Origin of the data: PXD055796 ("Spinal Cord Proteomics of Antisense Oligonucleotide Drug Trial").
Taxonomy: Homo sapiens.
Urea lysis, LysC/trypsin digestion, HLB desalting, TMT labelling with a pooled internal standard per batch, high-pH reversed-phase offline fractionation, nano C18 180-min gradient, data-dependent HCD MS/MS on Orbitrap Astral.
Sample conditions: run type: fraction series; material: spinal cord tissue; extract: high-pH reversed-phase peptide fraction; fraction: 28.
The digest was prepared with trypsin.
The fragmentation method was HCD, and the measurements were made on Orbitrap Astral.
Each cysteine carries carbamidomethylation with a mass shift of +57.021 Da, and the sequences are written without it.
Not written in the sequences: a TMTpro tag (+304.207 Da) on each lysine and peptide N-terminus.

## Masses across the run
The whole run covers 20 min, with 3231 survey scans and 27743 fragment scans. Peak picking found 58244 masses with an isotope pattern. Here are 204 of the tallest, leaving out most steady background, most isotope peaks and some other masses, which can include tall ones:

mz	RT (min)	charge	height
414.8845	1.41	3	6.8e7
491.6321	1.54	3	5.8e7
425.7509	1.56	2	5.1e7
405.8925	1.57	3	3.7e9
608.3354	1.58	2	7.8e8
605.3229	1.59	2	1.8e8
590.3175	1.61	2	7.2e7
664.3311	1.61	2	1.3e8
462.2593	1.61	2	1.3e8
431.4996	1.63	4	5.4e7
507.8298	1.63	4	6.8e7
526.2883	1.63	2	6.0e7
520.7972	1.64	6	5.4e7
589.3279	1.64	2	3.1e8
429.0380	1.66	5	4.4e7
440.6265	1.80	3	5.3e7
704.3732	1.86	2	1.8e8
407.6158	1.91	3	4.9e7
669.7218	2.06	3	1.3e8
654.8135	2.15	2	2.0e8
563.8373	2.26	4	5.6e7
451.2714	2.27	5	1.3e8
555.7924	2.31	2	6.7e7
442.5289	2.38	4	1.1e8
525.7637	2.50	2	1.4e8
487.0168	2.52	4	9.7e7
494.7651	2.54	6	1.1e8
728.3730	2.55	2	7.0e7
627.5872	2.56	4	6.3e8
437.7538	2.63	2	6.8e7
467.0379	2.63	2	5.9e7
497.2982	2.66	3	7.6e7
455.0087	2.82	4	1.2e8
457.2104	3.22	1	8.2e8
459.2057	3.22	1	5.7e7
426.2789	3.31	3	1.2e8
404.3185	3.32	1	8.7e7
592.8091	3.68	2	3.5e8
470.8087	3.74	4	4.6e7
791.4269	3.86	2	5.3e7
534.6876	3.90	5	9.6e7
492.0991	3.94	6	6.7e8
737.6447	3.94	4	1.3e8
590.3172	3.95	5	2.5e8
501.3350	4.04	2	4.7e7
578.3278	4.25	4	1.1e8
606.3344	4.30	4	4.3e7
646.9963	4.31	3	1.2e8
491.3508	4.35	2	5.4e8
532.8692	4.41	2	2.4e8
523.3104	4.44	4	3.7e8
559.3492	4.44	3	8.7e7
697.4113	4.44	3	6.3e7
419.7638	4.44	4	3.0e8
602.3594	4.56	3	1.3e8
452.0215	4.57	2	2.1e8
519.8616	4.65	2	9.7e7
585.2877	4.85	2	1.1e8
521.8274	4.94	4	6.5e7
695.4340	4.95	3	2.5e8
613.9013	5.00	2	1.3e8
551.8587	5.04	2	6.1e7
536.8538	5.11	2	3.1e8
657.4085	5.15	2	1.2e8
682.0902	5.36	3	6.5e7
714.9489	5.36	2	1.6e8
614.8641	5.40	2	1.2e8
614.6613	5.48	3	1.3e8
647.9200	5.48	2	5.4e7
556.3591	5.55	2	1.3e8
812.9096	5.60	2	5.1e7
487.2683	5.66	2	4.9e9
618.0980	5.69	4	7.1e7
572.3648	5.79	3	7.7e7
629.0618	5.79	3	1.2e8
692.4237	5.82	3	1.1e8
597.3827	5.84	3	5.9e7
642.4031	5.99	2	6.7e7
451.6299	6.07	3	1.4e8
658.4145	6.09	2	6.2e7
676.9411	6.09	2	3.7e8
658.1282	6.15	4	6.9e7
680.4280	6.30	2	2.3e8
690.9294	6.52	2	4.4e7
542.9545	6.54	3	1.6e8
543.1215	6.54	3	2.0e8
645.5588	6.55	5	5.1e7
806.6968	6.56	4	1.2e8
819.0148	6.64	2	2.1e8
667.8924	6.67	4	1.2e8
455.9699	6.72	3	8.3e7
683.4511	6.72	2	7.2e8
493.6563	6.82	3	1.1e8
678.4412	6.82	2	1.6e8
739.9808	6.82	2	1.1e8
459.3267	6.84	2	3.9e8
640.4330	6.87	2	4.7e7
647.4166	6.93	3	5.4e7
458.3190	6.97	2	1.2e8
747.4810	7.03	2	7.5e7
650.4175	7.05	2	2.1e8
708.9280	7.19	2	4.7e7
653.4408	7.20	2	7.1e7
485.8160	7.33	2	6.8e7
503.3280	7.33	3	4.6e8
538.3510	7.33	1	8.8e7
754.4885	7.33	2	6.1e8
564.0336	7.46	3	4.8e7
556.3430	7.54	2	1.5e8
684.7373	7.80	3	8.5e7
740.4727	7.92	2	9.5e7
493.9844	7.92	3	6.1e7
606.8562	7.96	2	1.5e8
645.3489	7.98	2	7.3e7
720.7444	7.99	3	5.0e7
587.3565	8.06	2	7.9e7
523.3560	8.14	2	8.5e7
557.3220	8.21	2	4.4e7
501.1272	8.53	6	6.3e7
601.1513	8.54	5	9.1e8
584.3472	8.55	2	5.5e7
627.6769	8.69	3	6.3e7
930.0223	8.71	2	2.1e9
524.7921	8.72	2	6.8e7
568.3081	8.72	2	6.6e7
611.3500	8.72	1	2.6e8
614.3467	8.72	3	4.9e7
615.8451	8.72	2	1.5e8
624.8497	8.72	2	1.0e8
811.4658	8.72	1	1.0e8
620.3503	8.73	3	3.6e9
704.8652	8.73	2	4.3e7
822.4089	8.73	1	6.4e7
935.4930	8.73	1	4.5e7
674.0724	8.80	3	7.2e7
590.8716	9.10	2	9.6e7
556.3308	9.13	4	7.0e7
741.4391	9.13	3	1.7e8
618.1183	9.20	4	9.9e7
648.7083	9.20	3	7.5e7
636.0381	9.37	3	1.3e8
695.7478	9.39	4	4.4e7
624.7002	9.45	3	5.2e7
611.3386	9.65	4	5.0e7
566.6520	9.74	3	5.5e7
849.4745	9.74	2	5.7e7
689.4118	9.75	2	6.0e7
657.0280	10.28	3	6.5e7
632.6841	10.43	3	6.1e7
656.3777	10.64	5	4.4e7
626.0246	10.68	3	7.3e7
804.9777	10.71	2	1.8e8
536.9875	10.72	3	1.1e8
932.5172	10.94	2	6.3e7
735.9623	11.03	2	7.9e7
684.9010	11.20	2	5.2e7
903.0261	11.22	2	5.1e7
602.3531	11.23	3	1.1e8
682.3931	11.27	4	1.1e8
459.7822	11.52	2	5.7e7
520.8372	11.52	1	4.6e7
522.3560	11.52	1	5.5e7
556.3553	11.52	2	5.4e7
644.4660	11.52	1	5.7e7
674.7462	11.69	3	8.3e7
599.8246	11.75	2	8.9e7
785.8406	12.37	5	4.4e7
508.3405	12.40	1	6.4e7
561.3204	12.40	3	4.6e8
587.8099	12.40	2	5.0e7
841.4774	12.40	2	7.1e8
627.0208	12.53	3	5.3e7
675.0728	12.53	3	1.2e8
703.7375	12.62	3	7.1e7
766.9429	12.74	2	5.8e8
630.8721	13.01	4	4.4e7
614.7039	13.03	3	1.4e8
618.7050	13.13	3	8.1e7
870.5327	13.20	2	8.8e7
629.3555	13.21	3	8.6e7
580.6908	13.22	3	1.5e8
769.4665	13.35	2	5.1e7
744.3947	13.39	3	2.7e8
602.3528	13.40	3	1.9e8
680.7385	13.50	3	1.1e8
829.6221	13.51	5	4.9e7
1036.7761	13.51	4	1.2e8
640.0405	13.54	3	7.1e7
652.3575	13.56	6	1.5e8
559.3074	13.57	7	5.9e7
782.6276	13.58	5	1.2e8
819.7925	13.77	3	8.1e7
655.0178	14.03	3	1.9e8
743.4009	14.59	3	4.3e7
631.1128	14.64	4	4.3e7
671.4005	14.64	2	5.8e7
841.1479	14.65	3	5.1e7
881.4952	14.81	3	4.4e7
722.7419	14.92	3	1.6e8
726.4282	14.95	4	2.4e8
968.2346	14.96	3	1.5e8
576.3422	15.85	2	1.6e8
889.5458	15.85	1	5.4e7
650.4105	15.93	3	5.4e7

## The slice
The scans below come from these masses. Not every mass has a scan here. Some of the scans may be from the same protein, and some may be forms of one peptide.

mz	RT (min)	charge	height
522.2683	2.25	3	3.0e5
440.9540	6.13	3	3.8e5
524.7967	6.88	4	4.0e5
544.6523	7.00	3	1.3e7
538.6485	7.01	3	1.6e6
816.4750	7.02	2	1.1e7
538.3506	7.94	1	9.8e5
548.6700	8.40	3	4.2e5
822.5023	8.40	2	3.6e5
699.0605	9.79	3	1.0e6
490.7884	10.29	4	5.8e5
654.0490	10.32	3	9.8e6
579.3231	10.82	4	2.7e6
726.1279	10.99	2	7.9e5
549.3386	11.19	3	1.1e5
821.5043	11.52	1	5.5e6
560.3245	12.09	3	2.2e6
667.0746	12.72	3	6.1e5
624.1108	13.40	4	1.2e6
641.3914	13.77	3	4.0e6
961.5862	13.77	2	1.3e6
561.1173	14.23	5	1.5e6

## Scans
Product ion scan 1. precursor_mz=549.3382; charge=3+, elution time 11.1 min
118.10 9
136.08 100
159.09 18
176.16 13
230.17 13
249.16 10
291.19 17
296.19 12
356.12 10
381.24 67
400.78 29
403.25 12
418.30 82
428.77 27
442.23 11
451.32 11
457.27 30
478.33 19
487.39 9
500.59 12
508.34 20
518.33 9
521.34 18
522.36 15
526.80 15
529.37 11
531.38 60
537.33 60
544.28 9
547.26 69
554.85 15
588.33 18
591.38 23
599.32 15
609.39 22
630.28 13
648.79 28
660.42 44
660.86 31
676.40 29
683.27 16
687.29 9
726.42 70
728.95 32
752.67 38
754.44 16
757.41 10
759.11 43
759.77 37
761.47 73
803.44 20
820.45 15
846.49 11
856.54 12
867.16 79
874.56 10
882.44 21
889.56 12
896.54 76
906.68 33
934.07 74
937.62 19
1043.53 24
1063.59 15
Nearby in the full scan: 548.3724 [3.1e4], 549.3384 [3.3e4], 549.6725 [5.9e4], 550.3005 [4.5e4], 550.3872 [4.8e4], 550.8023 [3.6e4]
Assignments:
451.32 y1 +K
609.39 y3 +GT
418.30 b1 +L
531.38 b2 +L
660.42 b3 +E
761.47 b4 +T
874.56 b5 +L
591.38 y3-H2O
296.19 y3-H2O++
754.44 y4-H2O
856.54 b5-H2O
136.08 imm. Y
Top candidate: LLETLYGTK (firm, 98%)

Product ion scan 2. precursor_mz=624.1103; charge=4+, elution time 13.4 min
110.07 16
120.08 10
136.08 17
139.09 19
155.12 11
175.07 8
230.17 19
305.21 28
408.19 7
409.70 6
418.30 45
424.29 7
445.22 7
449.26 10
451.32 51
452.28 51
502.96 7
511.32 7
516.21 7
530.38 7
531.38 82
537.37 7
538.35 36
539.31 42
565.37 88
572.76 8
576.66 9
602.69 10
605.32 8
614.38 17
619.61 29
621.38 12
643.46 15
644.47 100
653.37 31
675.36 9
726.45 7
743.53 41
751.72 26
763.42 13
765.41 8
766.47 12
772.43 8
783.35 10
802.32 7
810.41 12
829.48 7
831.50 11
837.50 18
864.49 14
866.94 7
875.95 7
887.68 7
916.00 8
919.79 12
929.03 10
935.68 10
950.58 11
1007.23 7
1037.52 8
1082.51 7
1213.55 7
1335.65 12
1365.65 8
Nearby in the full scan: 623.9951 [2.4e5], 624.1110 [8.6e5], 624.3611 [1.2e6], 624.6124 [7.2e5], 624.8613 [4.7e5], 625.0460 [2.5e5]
Assignments:
451.32 y1 +K
538.35 y2 +S
653.37 y3 +D
766.47 y4 +L
837.50 y5 +A
950.58 y6 +L
875.95 y13++
418.30 b1 +L
531.38 b2 +L
644.47 b3 +L
743.53 b4 +V
772.43 b11++
864.49 b13++ +LA
866.94 y13-H2O++
763.42 b11-H2O++
619.61 p-H2O++++
110.07 imm. H
305.21 whole tag
Top candidate: LLLVMTDQTSHLALDSK (firm, 99%)

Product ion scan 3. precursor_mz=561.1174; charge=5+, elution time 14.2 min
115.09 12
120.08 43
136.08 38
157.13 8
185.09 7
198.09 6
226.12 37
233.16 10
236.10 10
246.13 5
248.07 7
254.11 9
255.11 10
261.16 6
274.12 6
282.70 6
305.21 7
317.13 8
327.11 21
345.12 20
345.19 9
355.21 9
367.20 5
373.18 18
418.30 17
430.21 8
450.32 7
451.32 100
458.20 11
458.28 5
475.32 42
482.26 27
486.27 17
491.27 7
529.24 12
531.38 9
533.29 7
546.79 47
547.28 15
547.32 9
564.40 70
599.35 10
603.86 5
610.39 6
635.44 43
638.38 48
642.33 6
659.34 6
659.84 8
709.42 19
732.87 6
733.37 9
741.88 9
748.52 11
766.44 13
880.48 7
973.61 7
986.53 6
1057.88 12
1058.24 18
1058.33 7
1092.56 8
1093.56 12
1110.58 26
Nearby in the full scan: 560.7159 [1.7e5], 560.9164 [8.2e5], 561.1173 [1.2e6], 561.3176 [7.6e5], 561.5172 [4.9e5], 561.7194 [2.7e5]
Assignments:
451.32 y1 +K
564.40 y2 +I
282.70 y2++
635.44 y3 +A
748.52 y4 +I
418.30 b1 +L
475.32 b2 +G
638.38 b3 +Y
709.42 b4 +A
766.44 b5 +G
880.48 b6 +N
1110.58 b8 +TE
1092.56 b8-H2O
610.39 a3
185.09 PS internal
226.12 PQ internal
233.16 FI-CO internal
246.13 CI-CO internal
248.07 SC internal
261.16 FI internal
274.12 CI internal
327.11 PSC-H2O internal
345.12 PSC internal
373.18 PQF internal
458.20 IPSC internal
486.27 PQFI internal
529.24 PSCIA internal
599.35 PQFII internal
642.33 PSCIAI internal
120.08 imm. F
136.08 imm. Y
305.21 whole tag
1093.56 b8-H2O 13C
Top candidate: LGYAGNTEPQFIIPSCIAIK via the M+1 peak (firm, 99%)

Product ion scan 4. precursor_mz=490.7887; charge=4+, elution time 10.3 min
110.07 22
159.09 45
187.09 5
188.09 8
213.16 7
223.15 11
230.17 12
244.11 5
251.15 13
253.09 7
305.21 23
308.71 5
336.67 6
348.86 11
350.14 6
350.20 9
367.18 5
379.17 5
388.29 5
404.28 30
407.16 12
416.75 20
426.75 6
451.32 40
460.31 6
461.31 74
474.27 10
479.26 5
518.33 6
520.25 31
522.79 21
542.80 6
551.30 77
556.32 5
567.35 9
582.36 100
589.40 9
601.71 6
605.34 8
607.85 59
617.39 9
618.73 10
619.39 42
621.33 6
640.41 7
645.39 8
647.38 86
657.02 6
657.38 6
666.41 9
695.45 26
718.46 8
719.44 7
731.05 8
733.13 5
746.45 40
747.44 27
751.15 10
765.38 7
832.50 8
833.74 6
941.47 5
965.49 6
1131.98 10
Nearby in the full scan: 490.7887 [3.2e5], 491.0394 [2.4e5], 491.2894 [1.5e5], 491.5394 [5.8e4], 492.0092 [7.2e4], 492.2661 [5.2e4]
Assignments:
451.32 y1 +K
582.36 y2 +M
695.45 y3 +I
832.50 y4 +H
416.75 y4++
474.27 y5++ +D
522.79 y6++ +P
348.86 y6+++
551.30 y7++ +G
607.85 y8++ +L
657.38 y9++ +V
404.28 b1 +V
461.31 b2 +G
647.38 b3 +W
746.45 b4 +V
542.80 y7-NH3++
619.39 a3
213.16 VL internal
223.15 HI-CO internal
244.11 GW internal
251.15 HI internal
253.09 DH internal
350.14 PDH internal
407.16 GPDH internal
110.07 imm. H
159.09 imm. W
305.21 whole tag
Top candidate: VGWVLGPDHIMK (firm, 99%)

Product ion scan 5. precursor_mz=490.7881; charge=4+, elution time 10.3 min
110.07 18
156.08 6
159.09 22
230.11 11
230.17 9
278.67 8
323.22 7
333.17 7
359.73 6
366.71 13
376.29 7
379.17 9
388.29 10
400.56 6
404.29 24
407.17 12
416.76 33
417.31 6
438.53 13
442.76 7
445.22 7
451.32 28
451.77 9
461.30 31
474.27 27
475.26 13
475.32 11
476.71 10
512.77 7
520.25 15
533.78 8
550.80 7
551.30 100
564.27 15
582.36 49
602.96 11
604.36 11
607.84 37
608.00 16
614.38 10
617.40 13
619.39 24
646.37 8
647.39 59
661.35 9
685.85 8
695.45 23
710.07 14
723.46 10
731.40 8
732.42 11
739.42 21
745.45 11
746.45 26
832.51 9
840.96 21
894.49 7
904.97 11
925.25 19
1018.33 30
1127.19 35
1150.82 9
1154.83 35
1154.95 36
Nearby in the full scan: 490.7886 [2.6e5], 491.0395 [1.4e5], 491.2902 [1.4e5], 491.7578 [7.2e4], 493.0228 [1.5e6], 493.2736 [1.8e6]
Same precursor as scan 4 and at about the same time. Shared peaks include that scan's y1, y2, y3, y4, y4++, y5++, y7++ and y8++.
Assignments:
451.32 y1 +K
582.36 y2 +M
695.45 y3 +I
832.51 y4 +H
416.76 y4++
474.27 y5++ +D
551.30 y7++ +GP
607.84 y8++ +L
404.29 b1 +V
461.30 b2 +G
647.39 b3 +W
746.45 b4 +V
376.29 a1
619.39 a3
407.17 GPDH internal
110.07 imm. H
159.09 imm. W
Top candidate: VGWVLGPDHIMK (firm, 99%)

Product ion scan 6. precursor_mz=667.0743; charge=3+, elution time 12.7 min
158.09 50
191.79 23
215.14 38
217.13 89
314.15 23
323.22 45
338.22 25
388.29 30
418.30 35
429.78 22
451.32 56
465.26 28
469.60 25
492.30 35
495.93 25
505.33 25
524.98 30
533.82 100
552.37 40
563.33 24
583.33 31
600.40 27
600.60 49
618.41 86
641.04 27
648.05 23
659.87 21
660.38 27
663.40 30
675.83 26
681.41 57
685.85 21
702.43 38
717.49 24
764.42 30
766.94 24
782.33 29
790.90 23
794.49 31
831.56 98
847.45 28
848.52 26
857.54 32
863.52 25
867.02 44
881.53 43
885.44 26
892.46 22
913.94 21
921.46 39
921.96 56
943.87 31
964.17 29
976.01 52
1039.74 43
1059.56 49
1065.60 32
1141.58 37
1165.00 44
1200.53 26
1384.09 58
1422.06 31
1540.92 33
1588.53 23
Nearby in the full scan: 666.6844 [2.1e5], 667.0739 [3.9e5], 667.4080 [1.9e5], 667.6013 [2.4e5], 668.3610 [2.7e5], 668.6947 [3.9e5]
Assignments:
451.32 y1 +K
552.37 y2 +T
681.41 y3 +E
794.49 y4 +I
881.53 y5 +S
563.33 y7++ +PF
418.30 b1 +I
505.33 b2 +S
618.41 b3 +I
717.49 b4 +V
663.40 y3-H2O
863.52 y5-H2O
600.40 b3-H2O
Top candidate: ISIVRPFSIETK via the M+1 peak (good, 90%)

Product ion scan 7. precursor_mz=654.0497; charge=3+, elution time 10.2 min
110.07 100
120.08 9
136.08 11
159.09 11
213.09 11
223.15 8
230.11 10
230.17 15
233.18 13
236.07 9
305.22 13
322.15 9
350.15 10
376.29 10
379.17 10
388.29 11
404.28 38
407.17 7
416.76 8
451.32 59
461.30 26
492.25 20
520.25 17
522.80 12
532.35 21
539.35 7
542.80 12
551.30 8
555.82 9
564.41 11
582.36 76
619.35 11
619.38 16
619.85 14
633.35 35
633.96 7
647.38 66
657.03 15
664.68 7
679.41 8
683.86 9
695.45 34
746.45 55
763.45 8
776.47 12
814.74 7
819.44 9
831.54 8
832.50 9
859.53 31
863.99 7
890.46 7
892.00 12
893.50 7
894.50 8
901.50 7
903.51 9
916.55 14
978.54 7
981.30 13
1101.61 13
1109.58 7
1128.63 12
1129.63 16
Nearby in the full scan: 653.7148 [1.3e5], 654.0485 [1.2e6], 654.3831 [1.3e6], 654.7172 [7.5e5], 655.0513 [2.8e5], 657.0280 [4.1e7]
Same neutral mass as scan 4, at another charge and at about the same time. Recurring here: scan 4's b4, y1, y2, y3, y4, y4++, y6++ and y7++.
Assignments:
451.32 y1 +K
582.36 y2 +M
695.45 y3 +I
832.50 y4 +H
416.76 y4++
522.80 y6++ +PD
1101.61 y7 +G
551.30 y7++
404.28 b1 +V
461.30 b2 +G
647.38 b3 +W
746.45 b4 +V
859.53 b5 +L
916.55 b6 +G
1128.63 b8 +PD
633.35 b9++ +H
542.80 y7-NH3++
376.29 a1
619.38 a3
831.54 a5
213.09 PD internal
350.15 PDH internal
407.17 GPDH internal
110.07 imm. H
159.09 imm. W
305.22 whole tag
1129.63 b8 13C
Top candidate: VGWVLGPDHIMK (firm, 99%)

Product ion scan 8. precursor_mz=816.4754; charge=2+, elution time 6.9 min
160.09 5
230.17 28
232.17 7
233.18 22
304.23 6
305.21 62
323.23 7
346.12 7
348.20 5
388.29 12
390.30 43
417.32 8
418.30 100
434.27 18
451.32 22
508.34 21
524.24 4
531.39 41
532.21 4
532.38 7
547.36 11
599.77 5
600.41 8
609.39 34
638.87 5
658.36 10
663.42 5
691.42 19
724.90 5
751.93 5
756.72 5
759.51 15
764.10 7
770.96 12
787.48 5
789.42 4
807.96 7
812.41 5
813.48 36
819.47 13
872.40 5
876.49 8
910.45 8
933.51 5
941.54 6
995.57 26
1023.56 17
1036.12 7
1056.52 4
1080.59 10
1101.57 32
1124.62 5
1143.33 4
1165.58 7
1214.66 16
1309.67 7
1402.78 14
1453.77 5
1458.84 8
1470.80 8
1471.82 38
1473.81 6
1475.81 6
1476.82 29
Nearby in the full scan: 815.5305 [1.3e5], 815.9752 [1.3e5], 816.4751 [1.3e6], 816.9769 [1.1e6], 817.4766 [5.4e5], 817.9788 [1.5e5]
Assignments:
451.32 y1 +K
508.34 y2 +G
609.39 y3 +T
813.48 y5 +GF
941.54 y6 +Q
1101.57 y7 +C
1214.66 y8 +I
418.30 b1 +I
531.39 b2 +I
691.42 b3 +C
819.47 b4 +Q
876.49 b5 +G
1023.56 b6 +F
1124.62 b7 +T
390.30 a1
663.42 a3
995.57 a6
807.96 p-NH3++
346.12 CQG internal
305.21 whole tag
Top candidate: IICQGFTGK (firm, 99%)

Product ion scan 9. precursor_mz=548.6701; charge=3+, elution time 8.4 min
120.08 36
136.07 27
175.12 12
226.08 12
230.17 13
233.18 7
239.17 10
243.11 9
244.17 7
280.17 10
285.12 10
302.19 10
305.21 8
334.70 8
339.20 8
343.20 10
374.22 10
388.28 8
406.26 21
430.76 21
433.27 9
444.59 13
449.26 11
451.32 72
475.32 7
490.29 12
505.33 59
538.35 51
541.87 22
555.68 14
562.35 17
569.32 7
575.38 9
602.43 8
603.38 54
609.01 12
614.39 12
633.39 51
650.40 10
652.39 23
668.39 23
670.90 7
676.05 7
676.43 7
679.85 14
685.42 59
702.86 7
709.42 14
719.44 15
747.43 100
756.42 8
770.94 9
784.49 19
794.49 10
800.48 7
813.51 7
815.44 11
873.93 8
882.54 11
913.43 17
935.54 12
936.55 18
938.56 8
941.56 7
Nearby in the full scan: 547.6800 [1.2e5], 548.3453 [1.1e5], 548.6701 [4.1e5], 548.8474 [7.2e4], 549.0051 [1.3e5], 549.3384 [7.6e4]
Assignments:
451.32 y1 +K
538.35 y2 +S
685.42 y3 +F
784.49 y4 +V
406.26 b1 +T
505.33 b2 +V
633.39 b3 +Q
747.43 b4 +N
668.39 y3-NH3
334.70 y3-NH3++
719.44 a4
243.11 QN internal
120.08 imm. F
305.21 whole tag
Top candidate: TVQNLVFSK (firm, 99%)

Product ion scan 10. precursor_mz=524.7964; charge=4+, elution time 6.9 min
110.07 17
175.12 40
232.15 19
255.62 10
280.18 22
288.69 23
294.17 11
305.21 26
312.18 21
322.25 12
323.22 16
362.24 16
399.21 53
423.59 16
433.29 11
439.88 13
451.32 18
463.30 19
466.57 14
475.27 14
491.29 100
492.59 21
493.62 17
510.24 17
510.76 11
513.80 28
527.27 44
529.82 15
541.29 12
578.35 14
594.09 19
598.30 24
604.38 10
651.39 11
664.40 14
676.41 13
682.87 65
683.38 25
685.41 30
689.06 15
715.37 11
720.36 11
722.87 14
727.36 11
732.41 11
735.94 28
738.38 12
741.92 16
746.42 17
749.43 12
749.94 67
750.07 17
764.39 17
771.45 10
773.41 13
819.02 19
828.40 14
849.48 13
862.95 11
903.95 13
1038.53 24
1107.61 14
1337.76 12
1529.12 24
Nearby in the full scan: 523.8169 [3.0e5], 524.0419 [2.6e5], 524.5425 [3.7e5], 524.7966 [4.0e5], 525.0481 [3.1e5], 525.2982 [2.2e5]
Assignments:
175.12 y1 +R
312.18 y2 +H
399.21 y3 +S
527.27 y4 +Q
598.30 y5 +A
727.36 y6 +E
828.40 y7 +T
1038.53 y9 +PL
682.87 y12++ +GLR
491.29 b1 +W
604.38 b2 +L
529.82 b6++
578.35 b7++ +P
685.41 b9++ +LT
749.94 b10++ +E
849.48 b12++ +AQ
294.17 y2-H2O
510.24 y4-NH3
255.62 y4-NH3++
510.76 y9-H2O++
738.38 y13-NH3++
771.45 b4-H2O
676.41 b9-H2O++
463.30 a1
110.07 imm. H
305.21 whole tag
Top candidate: WLQGLRPLTEAQSHR (firm, 99%)

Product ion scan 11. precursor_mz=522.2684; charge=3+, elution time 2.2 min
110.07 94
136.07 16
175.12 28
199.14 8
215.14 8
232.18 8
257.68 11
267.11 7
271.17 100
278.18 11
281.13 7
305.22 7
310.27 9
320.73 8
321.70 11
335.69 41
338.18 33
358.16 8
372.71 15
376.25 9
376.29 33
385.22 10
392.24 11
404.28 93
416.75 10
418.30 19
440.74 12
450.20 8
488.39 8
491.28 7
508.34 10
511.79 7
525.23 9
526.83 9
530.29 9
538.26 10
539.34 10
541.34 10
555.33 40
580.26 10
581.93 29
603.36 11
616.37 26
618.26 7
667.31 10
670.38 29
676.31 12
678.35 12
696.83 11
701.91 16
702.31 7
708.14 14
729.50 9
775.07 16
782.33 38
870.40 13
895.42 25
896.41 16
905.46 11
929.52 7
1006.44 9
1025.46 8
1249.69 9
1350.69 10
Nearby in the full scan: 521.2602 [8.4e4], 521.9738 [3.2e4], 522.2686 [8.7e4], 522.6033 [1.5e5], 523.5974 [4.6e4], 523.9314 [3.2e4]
Assignments:
175.12 y1 +R
338.18 y2 +Y
538.26 y4 +AE
667.31 y5 +E
782.33 y6 +D
895.42 y7 +L
404.28 b1 +V
541.34 b2 +H
271.17 b2++
670.38 b3 +E
335.69 b3++
392.24 b4++ +L
450.20 y3-NH3
1006.44 y8-H2O
440.74 b5-H2O++
376.29 a1
267.11 HE internal
358.16 ELD internal
110.07 imm. H
136.07 imm. Y
305.22 whole tag
Top candidate: VHELDEAEYR (firm, 99%)

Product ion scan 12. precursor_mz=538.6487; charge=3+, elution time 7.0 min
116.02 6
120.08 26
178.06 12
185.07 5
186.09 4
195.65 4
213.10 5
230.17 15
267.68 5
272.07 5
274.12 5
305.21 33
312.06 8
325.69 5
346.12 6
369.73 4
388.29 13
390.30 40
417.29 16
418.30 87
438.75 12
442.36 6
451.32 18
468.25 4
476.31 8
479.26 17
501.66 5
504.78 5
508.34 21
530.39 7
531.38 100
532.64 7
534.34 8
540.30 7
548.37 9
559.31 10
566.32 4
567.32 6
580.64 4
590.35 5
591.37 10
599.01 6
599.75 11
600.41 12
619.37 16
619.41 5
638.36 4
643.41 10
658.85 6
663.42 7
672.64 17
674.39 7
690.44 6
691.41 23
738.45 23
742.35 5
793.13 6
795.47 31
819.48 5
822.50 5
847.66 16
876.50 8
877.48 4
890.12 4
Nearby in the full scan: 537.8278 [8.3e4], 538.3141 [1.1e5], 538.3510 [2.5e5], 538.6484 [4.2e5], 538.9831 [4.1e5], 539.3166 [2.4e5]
Against scan 8, the neutral mass is about 18.01 Da lighter. Shared peaks include that scan's b1, b2, b3, b4, b5, y1 and y2. Shifted by that mass: scan 8's y3 to 591.37, y5 to 795.47.
Assignments:
451.32 y1 +K
508.34 y2 +G
591.37 y3 +T[-18.0106]
738.45 y4 +F
369.73 y4++
795.47 y5 +G
418.30 b1 +I
531.38 b2 +I
691.41 b3 +C
819.48 b4 +Q
876.50 b5 +G
390.30 a1
663.42 a3
532.64 p-H2O+++
274.12 IC internal
346.12 CQG internal
120.08 imm. F
305.21 whole tag
Top candidate: IICQGFT[-18.0106]GK (good, 90%)

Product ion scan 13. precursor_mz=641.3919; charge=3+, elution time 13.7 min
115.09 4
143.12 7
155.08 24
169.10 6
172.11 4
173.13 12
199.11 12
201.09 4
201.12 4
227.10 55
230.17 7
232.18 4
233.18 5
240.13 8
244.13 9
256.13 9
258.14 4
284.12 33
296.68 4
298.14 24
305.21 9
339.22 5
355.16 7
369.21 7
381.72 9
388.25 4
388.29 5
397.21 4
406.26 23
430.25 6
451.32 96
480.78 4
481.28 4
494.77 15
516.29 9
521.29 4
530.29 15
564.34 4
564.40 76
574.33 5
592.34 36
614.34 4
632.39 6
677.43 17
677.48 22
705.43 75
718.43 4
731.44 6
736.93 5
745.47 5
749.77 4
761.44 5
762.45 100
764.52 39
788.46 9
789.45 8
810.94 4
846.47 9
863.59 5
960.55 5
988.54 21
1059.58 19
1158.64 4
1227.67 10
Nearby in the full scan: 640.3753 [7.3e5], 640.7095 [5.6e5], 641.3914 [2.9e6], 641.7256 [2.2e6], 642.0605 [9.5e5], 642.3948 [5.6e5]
Assignments:
451.32 y1 +K
564.40 y2 +L
677.48 y3 +L
764.52 y4 +S
863.59 y5 +V
406.26 b1 +T
592.34 b2 +W
705.43 b3 +L
762.45 b4 +G
988.54 b6 +PE
1059.58 b7 +A
1158.64 b8 +V
574.33 b2-H2O
1227.67 b9-H2O
564.34 a2
677.43 a3
960.55 a6
155.08 GP internal
173.13 SL-CO internal
199.11 PE-CO internal
201.09 EA internal
201.12 SL internal
227.10 PE internal
240.13 AVS-H2O internal
258.14 AVS internal
284.12 GPE internal
298.14 PEA internal
355.16 GPEA internal
397.21 LGPE internal
305.21 whole tag
Top candidate: TWLGPEAVSLLK (firm, 99%)

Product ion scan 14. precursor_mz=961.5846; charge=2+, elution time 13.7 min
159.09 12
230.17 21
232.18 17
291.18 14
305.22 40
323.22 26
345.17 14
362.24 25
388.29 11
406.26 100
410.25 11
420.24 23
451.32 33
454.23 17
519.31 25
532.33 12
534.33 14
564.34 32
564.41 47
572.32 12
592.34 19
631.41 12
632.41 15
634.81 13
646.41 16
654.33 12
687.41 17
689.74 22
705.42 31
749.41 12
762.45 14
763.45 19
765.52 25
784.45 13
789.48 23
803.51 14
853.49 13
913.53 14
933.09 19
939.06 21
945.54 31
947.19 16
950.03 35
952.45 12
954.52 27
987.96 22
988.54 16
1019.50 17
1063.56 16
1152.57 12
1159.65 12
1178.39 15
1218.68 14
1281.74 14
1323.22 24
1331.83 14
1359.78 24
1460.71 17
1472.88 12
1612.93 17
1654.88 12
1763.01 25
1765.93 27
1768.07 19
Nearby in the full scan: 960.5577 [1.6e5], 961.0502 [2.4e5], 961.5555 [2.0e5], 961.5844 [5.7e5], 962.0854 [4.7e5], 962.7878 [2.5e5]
The same neutral mass as scan 13, in a different charge state and at about the same time. Shared peaks include that scan's b1, b2, b3, b4, b6, y1 and y2.
Assignments:
451.32 y1 +K
564.41 y2 +L
532.33 y7++
406.26 b1 +T
592.34 b2 +W
705.42 b3 +L
762.45 b4 +G
988.54 b6 +PE
687.41 b3-H2O
564.34 a2
159.09 imm. W
305.22 whole tag
Top candidate: TWLGPEAVSLLK (firm, 99%)

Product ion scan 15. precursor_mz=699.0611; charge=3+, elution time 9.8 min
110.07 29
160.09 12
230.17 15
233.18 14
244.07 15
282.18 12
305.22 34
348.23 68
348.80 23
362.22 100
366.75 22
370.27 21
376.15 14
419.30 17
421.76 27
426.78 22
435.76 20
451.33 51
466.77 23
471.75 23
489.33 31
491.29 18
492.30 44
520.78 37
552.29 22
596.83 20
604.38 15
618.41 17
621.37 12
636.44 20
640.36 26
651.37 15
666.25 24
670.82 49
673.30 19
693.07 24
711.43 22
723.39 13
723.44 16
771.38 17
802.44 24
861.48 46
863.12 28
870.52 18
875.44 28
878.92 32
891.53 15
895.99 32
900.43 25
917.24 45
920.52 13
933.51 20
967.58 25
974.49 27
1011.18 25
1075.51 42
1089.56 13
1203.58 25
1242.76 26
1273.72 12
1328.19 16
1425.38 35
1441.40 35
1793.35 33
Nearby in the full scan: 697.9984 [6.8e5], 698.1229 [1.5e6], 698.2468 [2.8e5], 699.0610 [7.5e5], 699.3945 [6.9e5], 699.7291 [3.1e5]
Assignments:
451.33 y1 +K
771.38 y3 +CC
900.43 y4 +E
489.33 b2 +AL
723.44 b4 +PH
362.22 b4++
870.52 b5 +F
435.76 b5++
492.30 b6++ +I
693.07 p-H2O+++
110.07 imm. H
305.22 whole tag
Top candidate: ALPHFILVECCK (firm, 99%)

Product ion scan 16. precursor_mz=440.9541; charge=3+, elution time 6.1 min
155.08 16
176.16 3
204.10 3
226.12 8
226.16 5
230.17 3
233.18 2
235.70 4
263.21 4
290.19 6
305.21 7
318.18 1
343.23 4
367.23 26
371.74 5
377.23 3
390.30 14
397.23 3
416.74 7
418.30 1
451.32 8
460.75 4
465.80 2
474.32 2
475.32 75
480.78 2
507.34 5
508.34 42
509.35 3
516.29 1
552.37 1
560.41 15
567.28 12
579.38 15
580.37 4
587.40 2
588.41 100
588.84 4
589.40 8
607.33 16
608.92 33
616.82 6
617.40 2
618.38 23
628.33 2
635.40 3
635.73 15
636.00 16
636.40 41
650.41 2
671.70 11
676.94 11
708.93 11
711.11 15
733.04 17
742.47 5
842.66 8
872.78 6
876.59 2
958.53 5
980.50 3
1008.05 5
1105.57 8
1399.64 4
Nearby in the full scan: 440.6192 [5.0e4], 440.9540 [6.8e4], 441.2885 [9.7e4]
Assignments:
451.32 y1 +K
226.16 y1++
508.34 y2 +G
579.38 y3 +A
290.19 y3++
636.40 y4 +G
367.23 y5++ +P
418.30 b1 +I
475.32 b2 +G
588.41 b3 +L
742.47 b5 +PG
390.30 a1
560.41 a3
155.08 PG internal
226.12 PGA internal
305.21 whole tag
Top candidate: IGLPGAGK (fair, 80%); or LGLPGAGK (speculative, 15%)

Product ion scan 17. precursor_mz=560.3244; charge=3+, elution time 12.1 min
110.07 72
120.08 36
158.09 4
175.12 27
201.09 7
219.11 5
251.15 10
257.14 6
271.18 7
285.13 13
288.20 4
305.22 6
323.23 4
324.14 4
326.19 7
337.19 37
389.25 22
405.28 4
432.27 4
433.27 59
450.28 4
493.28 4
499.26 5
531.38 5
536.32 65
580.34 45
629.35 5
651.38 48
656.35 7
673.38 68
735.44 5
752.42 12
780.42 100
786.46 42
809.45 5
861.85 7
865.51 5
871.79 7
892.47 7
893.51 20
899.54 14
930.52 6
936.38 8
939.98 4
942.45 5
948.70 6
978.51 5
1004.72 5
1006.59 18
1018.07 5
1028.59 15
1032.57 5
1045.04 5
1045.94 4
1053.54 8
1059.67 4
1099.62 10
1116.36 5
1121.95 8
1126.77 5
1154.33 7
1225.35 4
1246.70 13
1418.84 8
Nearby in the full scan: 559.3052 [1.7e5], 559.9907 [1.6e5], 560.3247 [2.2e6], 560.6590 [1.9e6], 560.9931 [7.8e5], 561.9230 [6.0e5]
Assignments:
175.12 y1 +R
288.20 y2 +L
389.25 y3 +T
536.32 y4 +F
673.38 y5 +H
337.19 y5++
786.46 y6 +L
899.54 y7 +I
450.28 y7++
1028.59 y8 +E
1099.62 y9 +A
1246.70 y10 +F
433.27 b1 +Q
580.34 b2 +F
651.38 b3 +A
780.42 b4 +E
893.51 b5 +I
1006.59 b6 +L
158.09 y1-NH3
271.18 y2-NH3
656.35 y5-NH3
405.28 a1
752.42 a4
865.51 a5
201.09 AE internal
219.11 FA internal
251.15 LH internal
257.14 HF-CO internal
285.13 HF internal
493.28 EILH internal
110.07 imm. H
120.08 imm. F
305.22 whole tag
Top candidate: QFAEILHFTLR (firm, 99%)

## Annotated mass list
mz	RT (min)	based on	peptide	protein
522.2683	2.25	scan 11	VHELDEAEYR	PSME1
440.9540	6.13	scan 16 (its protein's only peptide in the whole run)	IGLPGAGK (I or L uncertain)	HNRNPU (or a close relative) (rests on one peptide)
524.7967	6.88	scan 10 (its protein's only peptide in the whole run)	WLQGLRPLTEAQSHR	RGL2 (rests on one peptide)
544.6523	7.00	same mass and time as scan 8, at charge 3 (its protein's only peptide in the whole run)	IICQGFTGK	SUCLG1 (rests on one peptide)
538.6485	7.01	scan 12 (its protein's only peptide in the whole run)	IICQGFT[-18.0106]GK	SUCLG1 (rests on one peptide)
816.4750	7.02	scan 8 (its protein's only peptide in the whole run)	IICQGFTGK	SUCLG1 (rests on one peptide)
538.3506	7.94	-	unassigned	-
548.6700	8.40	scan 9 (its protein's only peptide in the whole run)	TVQNLVFSK	HLCS (rests on one peptide)
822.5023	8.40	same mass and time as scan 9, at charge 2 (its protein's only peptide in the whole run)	TVQNLVFSK	HLCS (rests on one peptide)
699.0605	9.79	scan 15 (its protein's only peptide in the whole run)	ALPHFILVECCK	PIK3CB (rests on one peptide)
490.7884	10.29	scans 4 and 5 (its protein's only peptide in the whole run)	VGWVLGPDHIMK	KYAT1 (rests on one peptide)
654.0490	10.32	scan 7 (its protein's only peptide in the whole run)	VGWVLGPDHIMK	KYAT1 (rests on one peptide)
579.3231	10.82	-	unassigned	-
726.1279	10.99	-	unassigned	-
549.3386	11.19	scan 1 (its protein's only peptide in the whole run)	LLETLYGTK	ECE2 (or a close relative) (rests on one peptide)
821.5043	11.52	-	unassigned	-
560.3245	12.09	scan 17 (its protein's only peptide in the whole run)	QFAEILHFTLR	CYRIB (rests on one peptide)
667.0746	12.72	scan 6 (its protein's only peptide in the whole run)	ISIVRPFSIETK via the M+1 peak	TACC1 (rests on one peptide)
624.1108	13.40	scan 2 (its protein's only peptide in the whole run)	LLLVMTDQTSHLALDSK	ITGB8 (rests on one peptide)
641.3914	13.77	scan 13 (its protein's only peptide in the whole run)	TWLGPEAVSLLK	MOSPD2 (rests on one peptide)
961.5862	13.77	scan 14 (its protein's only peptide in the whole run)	TWLGPEAVSLLK	MOSPD2 (rests on one peptide)
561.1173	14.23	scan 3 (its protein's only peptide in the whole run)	LGYAGNTEPQFIIPSCIAIK via the M+1 peak	ACTR3 (rests on one peptide)